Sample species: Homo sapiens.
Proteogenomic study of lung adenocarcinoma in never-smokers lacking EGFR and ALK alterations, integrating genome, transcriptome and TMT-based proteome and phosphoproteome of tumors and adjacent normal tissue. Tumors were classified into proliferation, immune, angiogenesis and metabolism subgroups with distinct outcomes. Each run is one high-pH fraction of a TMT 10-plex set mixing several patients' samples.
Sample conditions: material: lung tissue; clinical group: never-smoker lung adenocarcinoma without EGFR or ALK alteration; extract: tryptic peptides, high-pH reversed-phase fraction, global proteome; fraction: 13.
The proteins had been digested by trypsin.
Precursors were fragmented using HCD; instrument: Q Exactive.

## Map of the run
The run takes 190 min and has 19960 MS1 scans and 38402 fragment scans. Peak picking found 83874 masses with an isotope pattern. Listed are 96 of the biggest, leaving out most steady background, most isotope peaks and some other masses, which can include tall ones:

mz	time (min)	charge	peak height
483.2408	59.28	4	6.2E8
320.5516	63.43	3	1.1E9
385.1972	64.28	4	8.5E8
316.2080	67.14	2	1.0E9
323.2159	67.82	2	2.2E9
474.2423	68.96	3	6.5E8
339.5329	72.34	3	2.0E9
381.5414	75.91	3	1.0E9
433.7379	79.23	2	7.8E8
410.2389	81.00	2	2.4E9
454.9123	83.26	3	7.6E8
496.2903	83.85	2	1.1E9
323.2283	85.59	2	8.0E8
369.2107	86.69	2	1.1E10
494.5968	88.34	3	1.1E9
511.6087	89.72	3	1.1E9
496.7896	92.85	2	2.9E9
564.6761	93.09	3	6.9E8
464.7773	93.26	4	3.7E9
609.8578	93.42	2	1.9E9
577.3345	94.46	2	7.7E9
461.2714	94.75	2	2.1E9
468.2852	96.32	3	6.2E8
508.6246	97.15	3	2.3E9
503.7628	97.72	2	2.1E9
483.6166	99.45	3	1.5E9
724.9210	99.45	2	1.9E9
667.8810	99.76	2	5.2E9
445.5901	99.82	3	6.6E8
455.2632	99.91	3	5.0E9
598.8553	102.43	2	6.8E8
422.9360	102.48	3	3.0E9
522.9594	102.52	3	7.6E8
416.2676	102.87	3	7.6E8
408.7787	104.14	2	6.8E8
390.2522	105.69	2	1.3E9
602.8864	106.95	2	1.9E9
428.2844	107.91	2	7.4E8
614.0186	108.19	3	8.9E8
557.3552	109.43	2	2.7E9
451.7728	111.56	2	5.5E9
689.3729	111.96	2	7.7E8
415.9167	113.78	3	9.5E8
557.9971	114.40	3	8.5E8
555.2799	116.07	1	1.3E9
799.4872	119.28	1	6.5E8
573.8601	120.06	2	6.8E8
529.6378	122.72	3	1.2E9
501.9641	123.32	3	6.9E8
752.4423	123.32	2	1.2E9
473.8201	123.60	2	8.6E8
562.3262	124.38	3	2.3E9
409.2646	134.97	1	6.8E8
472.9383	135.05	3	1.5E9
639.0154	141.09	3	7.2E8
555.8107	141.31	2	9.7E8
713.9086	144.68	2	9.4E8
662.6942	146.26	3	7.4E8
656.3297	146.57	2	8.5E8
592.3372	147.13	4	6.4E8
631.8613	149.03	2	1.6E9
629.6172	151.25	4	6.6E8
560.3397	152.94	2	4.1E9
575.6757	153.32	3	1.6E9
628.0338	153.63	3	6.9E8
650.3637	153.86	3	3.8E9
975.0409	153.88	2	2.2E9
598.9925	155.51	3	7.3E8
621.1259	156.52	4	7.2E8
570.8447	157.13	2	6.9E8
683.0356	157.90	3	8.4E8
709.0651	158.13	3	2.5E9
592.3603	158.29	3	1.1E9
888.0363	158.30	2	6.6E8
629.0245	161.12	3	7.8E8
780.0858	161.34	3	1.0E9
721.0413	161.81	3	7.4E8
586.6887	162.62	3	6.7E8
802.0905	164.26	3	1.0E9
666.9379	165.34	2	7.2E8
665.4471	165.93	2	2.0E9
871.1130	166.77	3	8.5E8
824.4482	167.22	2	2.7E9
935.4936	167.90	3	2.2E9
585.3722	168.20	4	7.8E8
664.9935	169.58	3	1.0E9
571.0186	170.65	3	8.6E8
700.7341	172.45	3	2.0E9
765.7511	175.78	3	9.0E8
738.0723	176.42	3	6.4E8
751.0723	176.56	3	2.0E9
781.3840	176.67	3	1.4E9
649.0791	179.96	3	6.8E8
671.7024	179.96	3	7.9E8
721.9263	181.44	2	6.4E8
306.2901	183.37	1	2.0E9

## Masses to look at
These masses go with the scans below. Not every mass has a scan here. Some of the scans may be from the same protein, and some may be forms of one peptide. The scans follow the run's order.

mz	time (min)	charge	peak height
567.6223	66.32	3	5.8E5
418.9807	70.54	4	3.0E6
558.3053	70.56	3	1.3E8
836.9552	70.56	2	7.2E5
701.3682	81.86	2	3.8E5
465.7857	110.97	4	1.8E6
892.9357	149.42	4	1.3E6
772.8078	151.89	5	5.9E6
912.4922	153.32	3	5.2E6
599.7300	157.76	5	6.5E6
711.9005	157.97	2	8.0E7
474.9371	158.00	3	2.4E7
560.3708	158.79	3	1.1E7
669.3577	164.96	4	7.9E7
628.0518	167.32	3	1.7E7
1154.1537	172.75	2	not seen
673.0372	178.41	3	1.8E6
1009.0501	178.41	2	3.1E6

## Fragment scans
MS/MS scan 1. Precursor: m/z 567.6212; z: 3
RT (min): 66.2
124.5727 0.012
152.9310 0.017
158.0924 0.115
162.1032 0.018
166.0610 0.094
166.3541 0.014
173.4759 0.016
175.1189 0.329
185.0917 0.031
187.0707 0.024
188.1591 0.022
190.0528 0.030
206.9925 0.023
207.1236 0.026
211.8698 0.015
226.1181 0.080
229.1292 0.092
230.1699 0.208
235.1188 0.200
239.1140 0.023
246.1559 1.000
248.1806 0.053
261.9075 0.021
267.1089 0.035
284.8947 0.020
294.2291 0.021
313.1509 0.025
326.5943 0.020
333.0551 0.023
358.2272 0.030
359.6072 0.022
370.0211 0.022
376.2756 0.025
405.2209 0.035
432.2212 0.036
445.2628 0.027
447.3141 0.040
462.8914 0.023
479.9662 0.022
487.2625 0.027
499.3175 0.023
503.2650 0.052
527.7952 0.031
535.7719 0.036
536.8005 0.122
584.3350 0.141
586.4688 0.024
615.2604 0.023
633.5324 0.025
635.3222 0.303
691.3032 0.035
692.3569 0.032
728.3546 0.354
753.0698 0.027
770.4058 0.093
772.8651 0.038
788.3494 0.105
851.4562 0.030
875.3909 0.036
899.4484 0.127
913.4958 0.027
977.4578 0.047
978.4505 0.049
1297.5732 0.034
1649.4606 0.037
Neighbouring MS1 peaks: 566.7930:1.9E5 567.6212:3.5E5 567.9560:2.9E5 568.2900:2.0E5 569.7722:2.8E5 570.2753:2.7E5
Top hit: [+229.1629]-AGSRPQSPSGDADAR 0.99
Protein: Kelch repeat and BTB domain-containing protein 11 (KBTBD11, O94819)
Assignments:
158.0924 → y1-17
175.1189 → y1
185.0917 → internal SP
187.0707 → internal DA
226.1181 → internal PQ
229.1292 → y2-17
230.1699 → tag ion
246.1559 → y2
313.1509 → internal PQS
358.2272 → b2
405.2209 → b6-17^2
432.2212 → y4
445.2628 → b3
584.3350 → b4-17
635.3222 → b11^2
691.3032 → y7
728.3546 → b13^2
788.3494 → y8
875.3909 → y9
913.4958 → b7

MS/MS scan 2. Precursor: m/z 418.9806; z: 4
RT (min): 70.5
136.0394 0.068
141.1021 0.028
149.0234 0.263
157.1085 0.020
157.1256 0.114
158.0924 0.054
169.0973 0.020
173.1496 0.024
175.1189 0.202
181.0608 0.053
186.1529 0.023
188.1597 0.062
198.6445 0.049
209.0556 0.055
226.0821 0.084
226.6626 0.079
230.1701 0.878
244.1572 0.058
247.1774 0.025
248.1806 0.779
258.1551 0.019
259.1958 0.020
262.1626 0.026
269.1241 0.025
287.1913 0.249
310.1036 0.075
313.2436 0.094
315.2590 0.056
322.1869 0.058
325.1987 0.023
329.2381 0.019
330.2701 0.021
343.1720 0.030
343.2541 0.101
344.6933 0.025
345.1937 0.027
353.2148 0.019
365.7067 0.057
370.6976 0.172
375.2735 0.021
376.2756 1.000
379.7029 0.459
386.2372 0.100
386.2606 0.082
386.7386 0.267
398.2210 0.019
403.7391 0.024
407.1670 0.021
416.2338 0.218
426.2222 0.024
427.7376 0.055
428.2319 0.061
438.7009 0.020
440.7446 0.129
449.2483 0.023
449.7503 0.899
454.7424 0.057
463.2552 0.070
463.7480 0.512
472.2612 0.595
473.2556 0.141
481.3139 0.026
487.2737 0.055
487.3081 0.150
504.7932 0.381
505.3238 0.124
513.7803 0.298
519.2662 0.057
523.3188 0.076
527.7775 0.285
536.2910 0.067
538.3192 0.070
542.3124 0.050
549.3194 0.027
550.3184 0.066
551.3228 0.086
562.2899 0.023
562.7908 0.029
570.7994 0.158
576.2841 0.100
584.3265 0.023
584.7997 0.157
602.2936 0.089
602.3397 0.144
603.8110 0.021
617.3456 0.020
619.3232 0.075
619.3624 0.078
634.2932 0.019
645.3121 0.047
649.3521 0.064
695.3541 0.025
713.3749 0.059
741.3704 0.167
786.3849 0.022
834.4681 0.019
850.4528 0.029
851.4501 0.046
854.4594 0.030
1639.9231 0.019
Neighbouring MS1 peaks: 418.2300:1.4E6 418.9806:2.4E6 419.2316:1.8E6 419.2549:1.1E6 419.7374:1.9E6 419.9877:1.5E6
Top hit: [+229.1629]-GEGERPAQNEK[+229.1629] 0.99
Protein: Heterogeneous nuclear ribonucleoprotein M (HNRNPM, P52272)
Assignments:
141.1021 → internal PA-28
169.0973 → internal PA
230.1701 → tag ion
244.1572 → y2-18^2
259.1958 → a1
287.1913 → b1
325.1987 → internal RPA
343.1720 → internal GER
370.6976 → b5-18^2
376.2756 → y1
379.7029 → b5^2
398.2210 → b2-18
416.2338 → b2
428.2319 → b6^2
449.2483 → y6-18^2
454.7424 → b7-18^2
463.7480 → b7^2
473.2556 → b3
487.3081 → y2-18
519.2662 → b8-17^2
527.7775 → b8^2
576.2841 → b9-17^2
584.7997 → b9^2
602.2936 → b4
602.3397 → y3-17
619.3624 → y3
741.3704 → b5-17

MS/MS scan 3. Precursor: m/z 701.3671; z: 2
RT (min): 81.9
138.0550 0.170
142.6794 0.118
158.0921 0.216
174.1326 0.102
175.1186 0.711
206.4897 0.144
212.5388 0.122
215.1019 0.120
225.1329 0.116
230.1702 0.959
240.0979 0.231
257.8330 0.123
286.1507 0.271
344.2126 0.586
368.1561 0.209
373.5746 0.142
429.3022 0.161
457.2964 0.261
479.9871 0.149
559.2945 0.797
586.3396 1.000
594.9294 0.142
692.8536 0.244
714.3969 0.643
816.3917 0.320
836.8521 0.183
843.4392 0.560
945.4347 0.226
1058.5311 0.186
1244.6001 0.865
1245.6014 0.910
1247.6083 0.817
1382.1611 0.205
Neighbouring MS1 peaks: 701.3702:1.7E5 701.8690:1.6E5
Top hit: [+229.1629]-NLEQEQQQR 0.99
Protein: Prostate tumor-overexpressed gene 1 protein (PTOV1, Q86YD1)
Assignments:
158.0921 → y1-17
175.1186 → y1
230.1702 → tag ion
286.1507 → y2-17
344.2126 → b1
429.3022 → a2
457.2964 → b2
559.2945 → y4
586.3396 → b3
692.8536 → precursor-17^2
714.3969 → b4
816.3917 → y6
843.4392 → b5
945.4347 → y7

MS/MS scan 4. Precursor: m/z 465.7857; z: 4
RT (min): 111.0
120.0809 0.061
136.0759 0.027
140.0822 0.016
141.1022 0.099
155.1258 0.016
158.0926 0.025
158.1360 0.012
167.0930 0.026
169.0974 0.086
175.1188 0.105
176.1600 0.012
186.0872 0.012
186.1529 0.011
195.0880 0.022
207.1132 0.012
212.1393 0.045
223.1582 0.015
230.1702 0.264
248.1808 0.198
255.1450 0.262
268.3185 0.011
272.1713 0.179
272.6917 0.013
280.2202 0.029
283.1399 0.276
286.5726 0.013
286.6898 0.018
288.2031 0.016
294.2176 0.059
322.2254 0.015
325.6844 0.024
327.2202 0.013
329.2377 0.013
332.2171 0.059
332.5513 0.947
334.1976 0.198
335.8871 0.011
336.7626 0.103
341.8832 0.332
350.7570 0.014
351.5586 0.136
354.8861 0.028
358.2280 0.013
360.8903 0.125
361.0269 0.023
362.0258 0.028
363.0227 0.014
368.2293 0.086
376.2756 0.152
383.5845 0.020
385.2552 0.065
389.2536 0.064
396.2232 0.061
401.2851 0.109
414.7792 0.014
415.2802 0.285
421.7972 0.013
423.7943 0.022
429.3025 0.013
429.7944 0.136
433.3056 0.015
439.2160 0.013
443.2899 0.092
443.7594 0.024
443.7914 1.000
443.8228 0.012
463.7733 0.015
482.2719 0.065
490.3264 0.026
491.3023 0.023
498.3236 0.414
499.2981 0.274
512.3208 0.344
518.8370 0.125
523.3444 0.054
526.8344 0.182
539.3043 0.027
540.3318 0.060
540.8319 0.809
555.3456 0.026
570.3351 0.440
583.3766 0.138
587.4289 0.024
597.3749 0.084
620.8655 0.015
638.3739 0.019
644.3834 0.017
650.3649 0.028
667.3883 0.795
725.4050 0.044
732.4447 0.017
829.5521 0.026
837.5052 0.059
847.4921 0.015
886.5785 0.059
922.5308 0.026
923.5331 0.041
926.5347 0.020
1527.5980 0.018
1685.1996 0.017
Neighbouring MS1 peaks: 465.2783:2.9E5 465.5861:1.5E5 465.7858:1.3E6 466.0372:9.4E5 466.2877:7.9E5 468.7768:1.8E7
Top hit: [+229.1629]-K[+229.1629]LEGHGLPANLPR 0.99
Protein: EH domain-containing protein 2 (EHD2, Q9NZN4)
Assignments:
141.1022 → internal PA-28
158.0926 → y1-17
167.0930 → internal GH-28
169.0974 → internal PA
175.1188 → y1
186.0872 → internal AN
195.0880 → internal GH
230.1702 → tag ion
255.1450 → y2-17
272.1713 → y2
283.1399 → internal PAN
294.2176 → b1^2
325.6844 → y6-17^2
334.1976 → y6^2
341.8832 → b5^3
350.7570 → b2^2
360.8903 → b6^3
368.2293 → y3-17
385.2552 → y3
396.2232 → internal LPAN
415.2802 → b3^2
443.7914 → b4^2
482.2719 → y4-17
499.2981 → y4
512.3208 → b5^2
540.8319 → b6^2
570.3351 → y5
587.4289 → b1
597.3749 → b7^2
650.3649 → y6-17
667.3883 → y6
829.5521 → b3
886.5785 → b4

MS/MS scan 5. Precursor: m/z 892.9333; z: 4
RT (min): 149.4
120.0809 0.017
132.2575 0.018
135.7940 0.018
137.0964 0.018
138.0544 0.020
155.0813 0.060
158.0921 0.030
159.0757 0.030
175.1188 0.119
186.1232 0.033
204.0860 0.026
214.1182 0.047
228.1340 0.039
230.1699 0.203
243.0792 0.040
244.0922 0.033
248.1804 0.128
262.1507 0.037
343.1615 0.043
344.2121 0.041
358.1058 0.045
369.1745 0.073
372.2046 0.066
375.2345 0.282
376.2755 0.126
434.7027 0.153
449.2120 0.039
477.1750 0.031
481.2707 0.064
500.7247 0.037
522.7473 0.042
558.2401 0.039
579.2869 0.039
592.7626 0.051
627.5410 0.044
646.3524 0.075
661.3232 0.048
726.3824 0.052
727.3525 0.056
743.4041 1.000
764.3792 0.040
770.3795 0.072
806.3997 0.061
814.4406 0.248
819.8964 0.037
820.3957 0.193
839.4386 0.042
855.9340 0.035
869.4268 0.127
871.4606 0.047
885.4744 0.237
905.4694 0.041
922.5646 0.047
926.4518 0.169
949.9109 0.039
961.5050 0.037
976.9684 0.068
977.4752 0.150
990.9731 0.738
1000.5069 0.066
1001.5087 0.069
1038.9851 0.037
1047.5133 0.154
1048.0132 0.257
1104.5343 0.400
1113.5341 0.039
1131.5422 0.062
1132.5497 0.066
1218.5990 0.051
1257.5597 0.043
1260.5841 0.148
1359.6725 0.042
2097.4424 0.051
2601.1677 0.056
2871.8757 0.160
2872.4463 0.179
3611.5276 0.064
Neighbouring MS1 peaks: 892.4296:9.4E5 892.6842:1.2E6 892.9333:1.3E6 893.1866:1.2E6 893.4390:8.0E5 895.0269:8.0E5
Top hit: [+229.1629]-NHEEEMNALRGQVGGEINVEMDAAPGVDLSR selected as M+2 0.99
Protein: Keratin, type I cytoskeletal 17 (KRT17, Q04695) (or a close relative), a common contaminant
Assignments:
155.0813 → internal PG
158.0921 → y1-17
175.1188 → y1
186.1232 → internal NV-28
214.1182 → internal NV
228.1340 → internal QV
230.1699 → tag ion
244.0922 → internal GGE
262.1507 → y2
343.1615 → internal NVE
344.2121 → b1
369.1745 → internal PGVD
372.2046 → y7^2
375.2345 → y3
434.7027 → b5^2
481.2707 → b2
592.7626 → b8^2
646.3524 → y6
726.3824 → y7-17
727.3525 → b10^2
743.4041 → y7
814.4406 → y8
819.8964 → b12^2
820.3957 → b12^2+i
869.4268 → b13^2
885.4744 → y9
926.4518 → b15^2
990.9731 → b16^2
1000.5069 → y10
1001.5087 → y10+i
1047.5133 → b17^2
1048.0132 → b17^2+i
1104.5343 → b18^2
1113.5341 → y11-18
1131.5422 → y11
1132.5497 → y11+i
1218.5990 → b20^2
1260.5841 → y12

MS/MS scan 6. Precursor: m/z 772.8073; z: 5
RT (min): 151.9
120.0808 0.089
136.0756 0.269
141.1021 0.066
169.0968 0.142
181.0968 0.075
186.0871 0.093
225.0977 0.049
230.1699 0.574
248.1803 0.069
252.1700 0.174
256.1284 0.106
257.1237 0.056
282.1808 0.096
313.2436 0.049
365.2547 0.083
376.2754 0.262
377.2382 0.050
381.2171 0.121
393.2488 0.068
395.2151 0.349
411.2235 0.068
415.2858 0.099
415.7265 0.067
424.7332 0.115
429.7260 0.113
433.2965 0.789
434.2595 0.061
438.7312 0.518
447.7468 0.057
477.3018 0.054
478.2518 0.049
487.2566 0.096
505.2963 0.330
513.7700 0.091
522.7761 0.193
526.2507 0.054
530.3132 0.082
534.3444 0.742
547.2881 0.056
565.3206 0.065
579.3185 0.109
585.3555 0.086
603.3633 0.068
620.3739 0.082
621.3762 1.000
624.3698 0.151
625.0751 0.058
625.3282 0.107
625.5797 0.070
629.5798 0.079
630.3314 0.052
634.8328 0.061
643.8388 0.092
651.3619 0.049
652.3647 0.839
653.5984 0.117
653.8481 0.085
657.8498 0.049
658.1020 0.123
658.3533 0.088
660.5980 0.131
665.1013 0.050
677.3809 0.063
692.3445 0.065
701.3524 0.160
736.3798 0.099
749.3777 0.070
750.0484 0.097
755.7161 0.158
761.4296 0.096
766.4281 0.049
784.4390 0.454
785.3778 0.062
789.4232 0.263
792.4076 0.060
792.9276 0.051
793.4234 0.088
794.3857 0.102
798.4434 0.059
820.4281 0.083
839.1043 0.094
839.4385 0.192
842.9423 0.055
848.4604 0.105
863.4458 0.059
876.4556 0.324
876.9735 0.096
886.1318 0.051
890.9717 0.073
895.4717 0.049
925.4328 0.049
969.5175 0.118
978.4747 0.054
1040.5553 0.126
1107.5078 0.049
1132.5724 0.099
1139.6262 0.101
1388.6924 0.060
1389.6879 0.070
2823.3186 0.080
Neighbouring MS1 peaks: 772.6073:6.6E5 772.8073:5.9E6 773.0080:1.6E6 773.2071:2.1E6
Top hit: [+229.1629]-FGAFHSPALEDADFDGK[+229.1629]PM[+15.9949]VLVAGQYSTGK[+229.1629] selected as M+1 0.85 or [+229.1629]-FGAFHSPALEDADFDGK[+229.1629]P[+15.9949]MVLVAGQYSTGK[+229.1629] selected as M+1 0.10
Protein: EH domain-containing protein 2 (EHD2, Q9NZN4)
Assignments (best match):
120.0808 → immonium F
136.0756 → immonium Y
141.1021 → internal PA-28
169.0968 → internal PA
186.0871 → internal GQ
225.0977 → internal HS
230.1699 → tag ion
256.1284 → internal SPA
257.1237 → internal AGQ
282.1808 → internal PAL
376.2754 → y1
377.2382 → b1
395.2151 → b5^2
411.2235 → internal PALE
415.2858 → y2-18
429.7260 → b6-18^2
433.2965 → y2
434.2595 → b2
438.7312 → b6^2
447.7468 → y6-18^2
477.3018 → a3
478.2518 → b7-18^2
487.2566 → b7^2
505.2963 → b3
513.7700 → b8-18^2
522.7761 → b8^2
526.2507 → internal PALED
530.3132 → internal DGK[+229.1629]
534.3444 → y3
579.3185 → b9^2
603.3633 → y4-18
621.3762 → y4
624.3698 → a4
634.8328 → b10-18^2
643.8388 → b10^2
652.3647 → b4
677.3809 → internal FDGK[+229.1629]
692.3445 → b11-18^2
701.3524 → b11^2
761.4296 → a5
766.4281 → y5-18
784.4390 → y5
785.3778 → b13-18^2
789.4232 → b5
794.3857 → b13^2
798.4434 → y13^2
848.4604 → a6
876.4556 → b6
895.4717 → y6-17
925.4328 → b15^2
969.5175 → y7
1040.5553 → y8
1132.5724 → b17^2
1139.6262 → y9

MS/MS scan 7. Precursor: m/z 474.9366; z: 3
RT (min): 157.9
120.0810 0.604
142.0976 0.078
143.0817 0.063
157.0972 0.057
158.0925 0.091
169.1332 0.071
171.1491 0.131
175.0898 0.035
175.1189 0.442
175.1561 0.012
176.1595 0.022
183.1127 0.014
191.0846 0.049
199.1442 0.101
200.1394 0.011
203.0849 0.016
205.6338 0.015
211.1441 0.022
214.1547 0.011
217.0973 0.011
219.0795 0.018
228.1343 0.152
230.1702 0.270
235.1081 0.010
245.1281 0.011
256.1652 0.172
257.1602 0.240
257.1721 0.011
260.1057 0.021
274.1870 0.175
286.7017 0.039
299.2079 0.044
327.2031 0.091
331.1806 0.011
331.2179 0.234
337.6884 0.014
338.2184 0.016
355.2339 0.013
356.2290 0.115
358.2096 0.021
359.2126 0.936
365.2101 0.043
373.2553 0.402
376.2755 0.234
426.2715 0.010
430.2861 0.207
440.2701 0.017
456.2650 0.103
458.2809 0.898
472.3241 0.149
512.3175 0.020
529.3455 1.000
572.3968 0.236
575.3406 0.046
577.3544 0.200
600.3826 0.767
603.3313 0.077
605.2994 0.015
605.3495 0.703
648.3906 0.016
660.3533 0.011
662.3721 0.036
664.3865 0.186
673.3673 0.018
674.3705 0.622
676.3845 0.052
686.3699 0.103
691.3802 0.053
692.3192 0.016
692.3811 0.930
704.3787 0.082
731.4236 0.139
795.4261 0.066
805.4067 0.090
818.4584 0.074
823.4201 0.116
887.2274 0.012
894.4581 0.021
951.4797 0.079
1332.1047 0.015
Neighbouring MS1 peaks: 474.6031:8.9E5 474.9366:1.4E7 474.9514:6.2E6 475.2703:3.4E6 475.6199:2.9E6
Top hit: [+229.1629]-EVFSMAGVVVR 0.99
Protein: Heterogeneous nuclear ribonucleoprotein M (HNRNPM, P52272)
Assignments:
120.0810 → immonium F
157.0972 → internal GV
158.0925 → y1-17
171.1491 → internal VV-28
175.0898 → internal MA-28
175.1189 → y1
191.0846 → internal SM-28
199.1442 → internal VV
203.0849 → internal MA
217.0973 → internal FS-18
219.0795 → internal SM
228.1343 → internal AGV
230.1702 → tag ion
235.1081 → internal FS
256.1652 → internal GVV
257.1602 → y2-17
260.1057 → internal MAG
274.1870 → y2
327.2031 → internal AGVV
331.2179 → a1
355.2339 → internal GVVV
356.2290 → y3-17
359.2126 → b1
373.2553 → y3
430.2861 → a2
440.2701 → b2-18
458.2809 → b2
472.3241 → y4
512.3175 → y5-17
529.3455 → y5
577.3544 → a3
600.3826 → y6
605.3495 → b3
664.3865 → a4
674.3705 → b4-18
692.3811 → b4
731.4236 → y7
795.4261 → a5
805.4067 → b5-18
818.4584 → y8
823.4201 → b5
894.4581 → b6
951.4797 → b7

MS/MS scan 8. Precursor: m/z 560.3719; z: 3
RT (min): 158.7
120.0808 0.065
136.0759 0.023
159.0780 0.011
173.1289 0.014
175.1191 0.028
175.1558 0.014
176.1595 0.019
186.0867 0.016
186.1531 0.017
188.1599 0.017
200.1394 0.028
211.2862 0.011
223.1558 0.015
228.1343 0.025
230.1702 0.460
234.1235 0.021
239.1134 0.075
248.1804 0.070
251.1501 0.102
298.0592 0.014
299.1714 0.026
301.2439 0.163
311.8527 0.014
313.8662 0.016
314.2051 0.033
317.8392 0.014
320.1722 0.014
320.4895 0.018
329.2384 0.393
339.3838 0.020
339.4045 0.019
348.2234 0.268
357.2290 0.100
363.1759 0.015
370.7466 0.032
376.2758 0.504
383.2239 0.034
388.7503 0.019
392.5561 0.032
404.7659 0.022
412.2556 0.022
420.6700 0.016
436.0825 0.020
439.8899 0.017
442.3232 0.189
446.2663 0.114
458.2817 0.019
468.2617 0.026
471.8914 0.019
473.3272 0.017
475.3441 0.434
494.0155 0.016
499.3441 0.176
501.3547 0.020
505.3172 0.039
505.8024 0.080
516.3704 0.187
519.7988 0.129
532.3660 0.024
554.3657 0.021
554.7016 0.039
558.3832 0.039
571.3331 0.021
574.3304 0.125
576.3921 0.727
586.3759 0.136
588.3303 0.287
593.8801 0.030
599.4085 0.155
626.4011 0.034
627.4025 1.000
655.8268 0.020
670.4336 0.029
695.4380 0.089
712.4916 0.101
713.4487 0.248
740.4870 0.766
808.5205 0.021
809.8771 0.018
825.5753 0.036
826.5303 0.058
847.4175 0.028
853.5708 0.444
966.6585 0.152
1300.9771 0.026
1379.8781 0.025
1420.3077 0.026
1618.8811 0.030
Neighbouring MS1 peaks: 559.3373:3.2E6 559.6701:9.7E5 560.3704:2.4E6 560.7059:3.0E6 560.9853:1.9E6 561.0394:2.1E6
Top hit: [+229.1629]-VIGQLLLHTVK[+229.1629] 0.99
Protein: E3 ubiquitin-protein ligase RNF149 (RNF149, Q8NC42)
Assignments:
186.0867 → internal GQ
223.1558 → internal LH-28
230.1702 → tag ion
239.1134 → internal HT
251.1501 → internal LH
299.1714 → internal IGQ
301.2439 → a1
329.2384 → b1
348.2234 → y4-18^2
357.2290 → y4^2
376.2758 → y1
404.7659 → y5-18^2
412.2556 → internal IGQL
442.3232 → b2
475.3441 → y2
499.3441 → b3
554.3657 → precursor-18^3
554.7016 → precursor-18^3+i
558.3832 → y3-18
576.3921 → y3
593.8801 → b9-18^2
599.4085 → a4
627.4025 → b4
695.4380 → y4-18
712.4916 → a5
713.4487 → y4
740.4870 → b5
808.5205 → y5-18
825.5753 → a6
826.5303 → y5
853.5708 → b6
966.6585 → b7

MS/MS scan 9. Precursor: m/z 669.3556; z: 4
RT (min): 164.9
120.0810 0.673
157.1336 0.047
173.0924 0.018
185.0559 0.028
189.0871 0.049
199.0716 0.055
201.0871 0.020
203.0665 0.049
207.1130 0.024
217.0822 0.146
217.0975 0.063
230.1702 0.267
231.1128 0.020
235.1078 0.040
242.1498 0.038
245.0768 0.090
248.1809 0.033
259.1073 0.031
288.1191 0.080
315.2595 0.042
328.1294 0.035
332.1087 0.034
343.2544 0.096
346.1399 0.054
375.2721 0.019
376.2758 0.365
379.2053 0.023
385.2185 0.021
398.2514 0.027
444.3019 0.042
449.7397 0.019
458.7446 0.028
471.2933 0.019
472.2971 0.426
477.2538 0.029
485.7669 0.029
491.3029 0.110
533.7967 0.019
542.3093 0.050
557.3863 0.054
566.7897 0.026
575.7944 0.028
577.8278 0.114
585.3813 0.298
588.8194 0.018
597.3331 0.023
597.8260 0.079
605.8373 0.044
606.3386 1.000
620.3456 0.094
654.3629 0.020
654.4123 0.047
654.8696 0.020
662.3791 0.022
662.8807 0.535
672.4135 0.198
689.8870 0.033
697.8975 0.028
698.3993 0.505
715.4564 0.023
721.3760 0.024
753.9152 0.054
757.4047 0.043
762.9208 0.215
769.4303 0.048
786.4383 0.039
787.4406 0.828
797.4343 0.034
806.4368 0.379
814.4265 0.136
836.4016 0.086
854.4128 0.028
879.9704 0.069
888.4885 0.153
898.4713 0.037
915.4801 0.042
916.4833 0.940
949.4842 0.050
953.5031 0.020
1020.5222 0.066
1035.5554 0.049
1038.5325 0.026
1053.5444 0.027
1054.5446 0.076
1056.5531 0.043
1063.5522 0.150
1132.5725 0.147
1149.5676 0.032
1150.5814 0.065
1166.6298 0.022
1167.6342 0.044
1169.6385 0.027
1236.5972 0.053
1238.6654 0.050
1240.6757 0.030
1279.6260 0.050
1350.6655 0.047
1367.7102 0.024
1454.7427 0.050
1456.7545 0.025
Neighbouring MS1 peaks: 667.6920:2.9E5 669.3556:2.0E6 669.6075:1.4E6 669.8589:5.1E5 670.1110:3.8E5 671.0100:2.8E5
Top hit: [+229.1629]-LEISDEFSEAIGALRGHEDK[+229.1629] 0.99
Protein: EH domain-containing protein 2 (EHD2, Q9NZN4)
Assignments:
120.0810 → immonium F
173.0924 → internal EA-28
185.0559 → internal SD-18
189.0871 → internal SE-28
199.0716 → internal SE-18
201.0871 → internal EA
203.0665 → internal SD
207.1130 → internal FS-28
217.0822 → internal SE
217.0975 → internal FS-18
230.1702 → tag ion
235.1078 → internal FS
242.1498 → internal AIG
245.0768 → internal DE
288.1191 → internal SEA
315.2595 → a1
332.1087 → internal SDE
343.2544 → b1
376.2758 → y1
379.2053 → y4^2
398.2514 → internal GALR
444.3019 → a2
472.2971 → b2
477.2538 → y6-17^2
485.7669 → y6^2
491.3029 → y2
533.7967 → y7-17^2
542.3093 → y7^2
557.3863 → a3
577.8278 → y8^2
585.3813 → b3
597.3331 → y9-18^2
597.8260 → y9-17^2
606.3386 → y9^2
620.3456 → y3
654.3629 → y10-17^2
654.8696 → y10-17^2+i
662.8807 → y10^2
672.4135 → b4
689.8870 → y11-17^2
698.3993 → y11^2
753.9152 → y12-18^2
757.4047 → y4
762.9208 → y12^2
769.4303 → b5-18
787.4406 → b5
797.4343 → y13-18^2
806.4368 → y13^2
814.4265 → y5
879.9704 → y14^2
888.4885 → a6
898.4713 → b6-18
916.4833 → b6
953.5031 → y6-17
1035.5554 → a7
1063.5522 → b7
1132.5725 → b8-18
1150.5814 → b8
1279.6260 → b9
1350.6655 → b10

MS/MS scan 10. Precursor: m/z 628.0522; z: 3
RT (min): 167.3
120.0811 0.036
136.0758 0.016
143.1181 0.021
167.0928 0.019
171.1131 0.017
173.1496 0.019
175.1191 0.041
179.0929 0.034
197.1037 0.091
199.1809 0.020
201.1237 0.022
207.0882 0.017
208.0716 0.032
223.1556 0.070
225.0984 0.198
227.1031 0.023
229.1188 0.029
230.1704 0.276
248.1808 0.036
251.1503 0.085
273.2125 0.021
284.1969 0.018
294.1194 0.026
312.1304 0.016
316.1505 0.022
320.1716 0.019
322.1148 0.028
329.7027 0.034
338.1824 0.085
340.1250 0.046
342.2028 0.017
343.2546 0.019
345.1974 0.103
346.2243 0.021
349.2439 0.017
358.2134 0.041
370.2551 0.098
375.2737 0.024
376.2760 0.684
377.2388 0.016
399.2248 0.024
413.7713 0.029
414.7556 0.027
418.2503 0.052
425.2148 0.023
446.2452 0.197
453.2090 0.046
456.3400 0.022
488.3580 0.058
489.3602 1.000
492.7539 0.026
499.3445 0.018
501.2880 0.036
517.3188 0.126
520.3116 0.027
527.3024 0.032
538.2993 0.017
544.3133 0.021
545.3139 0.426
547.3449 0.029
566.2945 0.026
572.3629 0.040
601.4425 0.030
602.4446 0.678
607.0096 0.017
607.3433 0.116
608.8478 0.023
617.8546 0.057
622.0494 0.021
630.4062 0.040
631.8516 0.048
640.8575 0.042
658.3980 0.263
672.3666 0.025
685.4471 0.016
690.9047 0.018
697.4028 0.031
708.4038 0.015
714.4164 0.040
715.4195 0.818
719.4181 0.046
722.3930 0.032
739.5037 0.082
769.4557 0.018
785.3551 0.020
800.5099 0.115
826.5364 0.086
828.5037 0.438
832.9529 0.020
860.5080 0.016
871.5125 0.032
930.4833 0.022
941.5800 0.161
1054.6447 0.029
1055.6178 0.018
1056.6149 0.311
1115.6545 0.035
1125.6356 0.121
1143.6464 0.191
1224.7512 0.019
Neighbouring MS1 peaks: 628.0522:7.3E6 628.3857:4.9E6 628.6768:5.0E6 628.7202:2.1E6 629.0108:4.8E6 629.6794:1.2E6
Top hit: [+229.1629]-DTVLGLLDSHLIK[+229.1629] 0.99
Protein: 14-3-3 protein sigma (SFN, P31947)
Assignments:
143.1181 → internal LG-28
171.1131 → internal LG
197.1037 → internal SH-28
201.1237 → internal TV
207.0882 → internal SH-18
223.1556 → internal HL-28
225.0984 → internal SH
229.1188 → internal LD
230.1704 → tag ion
251.1503 → internal HL
284.1969 → internal LGL
316.1505 → internal LDS
320.1716 → internal SHL-18
322.1148 → internal DSH-18
338.1824 → internal SHL
340.1250 → internal DSH
342.2028 → internal LLD
345.1974 → b1
370.2551 → y4^2
376.2760 → y1
399.2248 → internal GLLD
413.7713 → y5^2
418.2503 → a2
446.2452 → b2
453.2090 → internal LDSH
489.3602 → y2
517.3188 → a3
527.3024 → b3-18
545.3139 → b3
602.4446 → y3
622.0494 → precursor-18^3
630.4062 → a4
631.8516 → b10-18^2
640.8575 → b10^2
658.3980 → b4
697.4028 → b11^2
715.4195 → b5
739.5037 → y4
800.5099 → a6
826.5364 → y5
828.5037 → b6
941.5800 → b7
1054.6447 → y7
1056.6149 → b8
1115.6545 → a9
1125.6356 → b9-18
1143.6464 → b9
1224.7512 → y9

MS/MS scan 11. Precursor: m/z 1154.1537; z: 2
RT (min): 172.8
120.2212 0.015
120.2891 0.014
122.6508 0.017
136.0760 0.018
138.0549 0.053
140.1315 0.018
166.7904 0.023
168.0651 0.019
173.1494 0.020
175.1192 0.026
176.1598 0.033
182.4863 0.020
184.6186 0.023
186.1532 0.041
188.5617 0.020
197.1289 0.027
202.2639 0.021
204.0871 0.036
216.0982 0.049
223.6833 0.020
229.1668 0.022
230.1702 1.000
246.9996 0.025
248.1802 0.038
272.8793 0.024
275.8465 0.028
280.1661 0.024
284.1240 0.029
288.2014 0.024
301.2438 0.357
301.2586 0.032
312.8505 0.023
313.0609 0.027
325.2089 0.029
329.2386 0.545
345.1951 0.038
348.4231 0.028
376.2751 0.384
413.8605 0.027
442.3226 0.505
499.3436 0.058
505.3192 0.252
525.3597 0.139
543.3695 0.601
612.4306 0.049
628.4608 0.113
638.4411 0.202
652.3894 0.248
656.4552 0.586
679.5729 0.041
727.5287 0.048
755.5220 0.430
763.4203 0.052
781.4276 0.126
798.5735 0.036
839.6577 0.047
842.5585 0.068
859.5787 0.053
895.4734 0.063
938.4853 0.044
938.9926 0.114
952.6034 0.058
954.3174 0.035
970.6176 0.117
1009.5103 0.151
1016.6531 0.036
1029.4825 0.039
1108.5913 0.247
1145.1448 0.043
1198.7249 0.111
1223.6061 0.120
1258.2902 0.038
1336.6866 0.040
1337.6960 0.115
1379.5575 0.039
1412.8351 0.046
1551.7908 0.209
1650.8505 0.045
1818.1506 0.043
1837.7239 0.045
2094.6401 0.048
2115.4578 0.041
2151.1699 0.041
Top hit: [+229.1629]-VLTLVSQIDVNNEFEK[+229.1629] selected as M+1 0.99
Protein: Nuclear pore complex protein Nup205 (NUP205, Q92621)
Assignments:
216.0982 → internal SQ
230.1702 → tag ion
301.2438 → a1
329.2386 → b1
376.2751 → y1
442.3226 → b2
505.3192 → y2
525.3597 → b3-18
543.3695 → b3
628.4608 → a4
638.4411 → b4-18
652.3894 → y3
656.4552 → b4
727.5287 → a5
755.5220 → b5
763.4203 → y4-18
781.4276 → y4
842.5585 → b6
895.4734 → y5
952.6034 → b7-18
970.6176 → b7
1009.5103 → y6
1108.5913 → y7
1145.1448 → precursor-17^2
1198.7249 → b9
1223.6061 → y8
1336.6866 → y9
1337.6960 → y9+i
1551.7908 → y11
1650.8505 → y12

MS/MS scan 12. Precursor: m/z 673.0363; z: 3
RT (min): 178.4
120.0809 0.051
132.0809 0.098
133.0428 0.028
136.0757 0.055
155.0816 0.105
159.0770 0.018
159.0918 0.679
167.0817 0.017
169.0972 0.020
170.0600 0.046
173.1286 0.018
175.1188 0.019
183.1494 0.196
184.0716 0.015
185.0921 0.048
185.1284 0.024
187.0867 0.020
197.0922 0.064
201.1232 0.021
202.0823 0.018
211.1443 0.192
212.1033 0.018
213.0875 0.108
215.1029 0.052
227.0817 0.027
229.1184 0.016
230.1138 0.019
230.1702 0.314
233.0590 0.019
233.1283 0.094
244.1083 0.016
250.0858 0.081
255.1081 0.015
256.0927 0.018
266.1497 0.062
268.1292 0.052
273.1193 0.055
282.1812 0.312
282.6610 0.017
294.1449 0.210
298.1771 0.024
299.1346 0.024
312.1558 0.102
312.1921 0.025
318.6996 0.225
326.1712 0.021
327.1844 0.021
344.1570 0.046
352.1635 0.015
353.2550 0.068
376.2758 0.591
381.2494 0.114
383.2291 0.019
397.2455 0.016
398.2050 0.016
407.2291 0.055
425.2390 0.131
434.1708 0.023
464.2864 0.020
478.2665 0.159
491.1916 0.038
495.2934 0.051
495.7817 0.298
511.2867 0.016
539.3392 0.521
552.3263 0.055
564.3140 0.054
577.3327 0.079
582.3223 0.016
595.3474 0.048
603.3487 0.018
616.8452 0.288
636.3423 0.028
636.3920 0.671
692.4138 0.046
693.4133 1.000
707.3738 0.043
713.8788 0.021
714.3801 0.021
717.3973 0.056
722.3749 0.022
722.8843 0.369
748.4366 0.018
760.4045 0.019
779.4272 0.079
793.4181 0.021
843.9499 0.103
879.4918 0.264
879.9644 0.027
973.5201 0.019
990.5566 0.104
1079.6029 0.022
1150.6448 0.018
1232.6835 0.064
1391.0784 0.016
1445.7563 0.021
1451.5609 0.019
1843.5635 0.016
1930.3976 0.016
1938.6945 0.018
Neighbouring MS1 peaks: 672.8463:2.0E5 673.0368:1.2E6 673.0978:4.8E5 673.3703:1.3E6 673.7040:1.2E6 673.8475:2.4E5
Top hit: [+42.0106]-ATPLAVNSAASLWGPYK[+229.1629] 0.99
Protein: Nuclear pore complex protein Nup205 (NUP205, Q92621)
Assignments:
136.0757 → immonium Y
155.0816 → internal GP
159.0770 → internal SA
159.0918 → immonium W
173.1286 → internal SL-28
183.1494 → internal PL-28
184.0716 → internal NS-18
185.1284 → internal LA
197.0922 → b2-18
201.1232 → internal SL
202.0823 → internal NS
211.1443 → internal PL
212.1033 → internal SAA-18
215.1029 → b2
230.1138 → internal SAA
230.1702 → tag ion
244.1083 → internal WG
255.1081 → internal NSA-18
273.1193 → internal NSA
282.1812 → internal PLA
294.1449 → b3-18
312.1558 → b3
312.1921 → internal TPL
318.6996 → y3^2
344.1570 → internal NSAA
376.2758 → y1
381.2494 → internal PLAV
383.2291 → internal TPLA
397.2455 → a4
407.2291 → b4-18
425.2390 → b4
478.2665 → b5-18
495.2934 → internal PLAVN
539.3392 → y2
577.3327 → b6-18
582.3223 → internal PLAVNS
595.3474 → b6
636.3920 → y3
693.4133 → y4
879.4918 → y5
1079.6029 → y7
1150.6448 → y8

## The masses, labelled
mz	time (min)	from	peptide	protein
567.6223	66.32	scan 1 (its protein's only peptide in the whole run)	[+229.1629]-AGSRPQSPSGDADAR	KBTBD11 (rests on one peptide)
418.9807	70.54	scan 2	[+229.1629]-GEGERPAQNEK[+229.1629]	HNRNPM
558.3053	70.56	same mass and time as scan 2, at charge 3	[+229.1629]-GEGERPAQNEK[+229.1629]	HNRNPM
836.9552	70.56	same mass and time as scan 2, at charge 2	[+229.1629]-GEGERPAQNEK[+229.1629]	HNRNPM
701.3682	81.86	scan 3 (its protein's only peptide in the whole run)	[+229.1629]-NLEQEQQQR	PTOV1 (rests on one peptide)
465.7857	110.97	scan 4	[+229.1629]-K[+229.1629]LEGHGLPANLPR	EHD2
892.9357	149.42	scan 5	[+229.1629]-NHEEEMNALRGQVGGEINVEMDAAPGVDLSR selected as M+2	KRT17 (or a close relative), a contaminant
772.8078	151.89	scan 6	[+229.1629]-FGAFHSPALEDADFDGK[+229.1629]PM[+15.9949]VLVAGQYSTGK[+229.1629] selected as M+1 (site uncertain)	EHD2
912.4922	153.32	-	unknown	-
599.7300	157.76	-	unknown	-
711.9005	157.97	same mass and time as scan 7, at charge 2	[+229.1629]-EVFSMAGVVVR	HNRNPM
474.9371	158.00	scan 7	[+229.1629]-EVFSMAGVVVR	HNRNPM
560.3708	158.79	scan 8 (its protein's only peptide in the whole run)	[+229.1629]-VIGQLLLHTVK[+229.1629]	RNF149 (rests on one peptide)
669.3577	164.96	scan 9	[+229.1629]-LEISDEFSEAIGALRGHEDK[+229.1629]	EHD2
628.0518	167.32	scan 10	[+229.1629]-DTVLGLLDSHLIK[+229.1629]	SFN
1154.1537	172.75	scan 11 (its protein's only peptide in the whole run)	[+229.1629]-VLTLVSQIDVNNEFEK[+229.1629] selected as M+1	NUP205 (rests on one peptide)
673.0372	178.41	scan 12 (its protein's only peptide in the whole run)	[+42.0106]-ATPLAVNSAASLWGPYK[+229.1629]	NUP205 (rests on one peptide)
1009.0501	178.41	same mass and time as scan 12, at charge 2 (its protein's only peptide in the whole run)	[+42.0106]-ATPLAVNSAASLWGPYK[+229.1629]	NUP205 (rests on one peptide)

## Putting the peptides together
- Scans 2 and 7: 2 peptides of Heterogeneous nuclear ribonucleoprotein M (HNRNPM, P52272). These scans cover residues 38-48 and 222-232 of its 730 residues.
- Scans 4, 6 and 9: 3 peptides of EH domain-containing protein 2 (EHD2, Q9NZN4). These scans cover residues 42-71, 194-213 and 516-528 of its 543 residues.
- Scans 11 and 12: 2 peptides of Nuclear pore complex protein Nup205 (NUP205, Q92621). These scans cover residues 2-18 and 186-201 of its 2012 residues.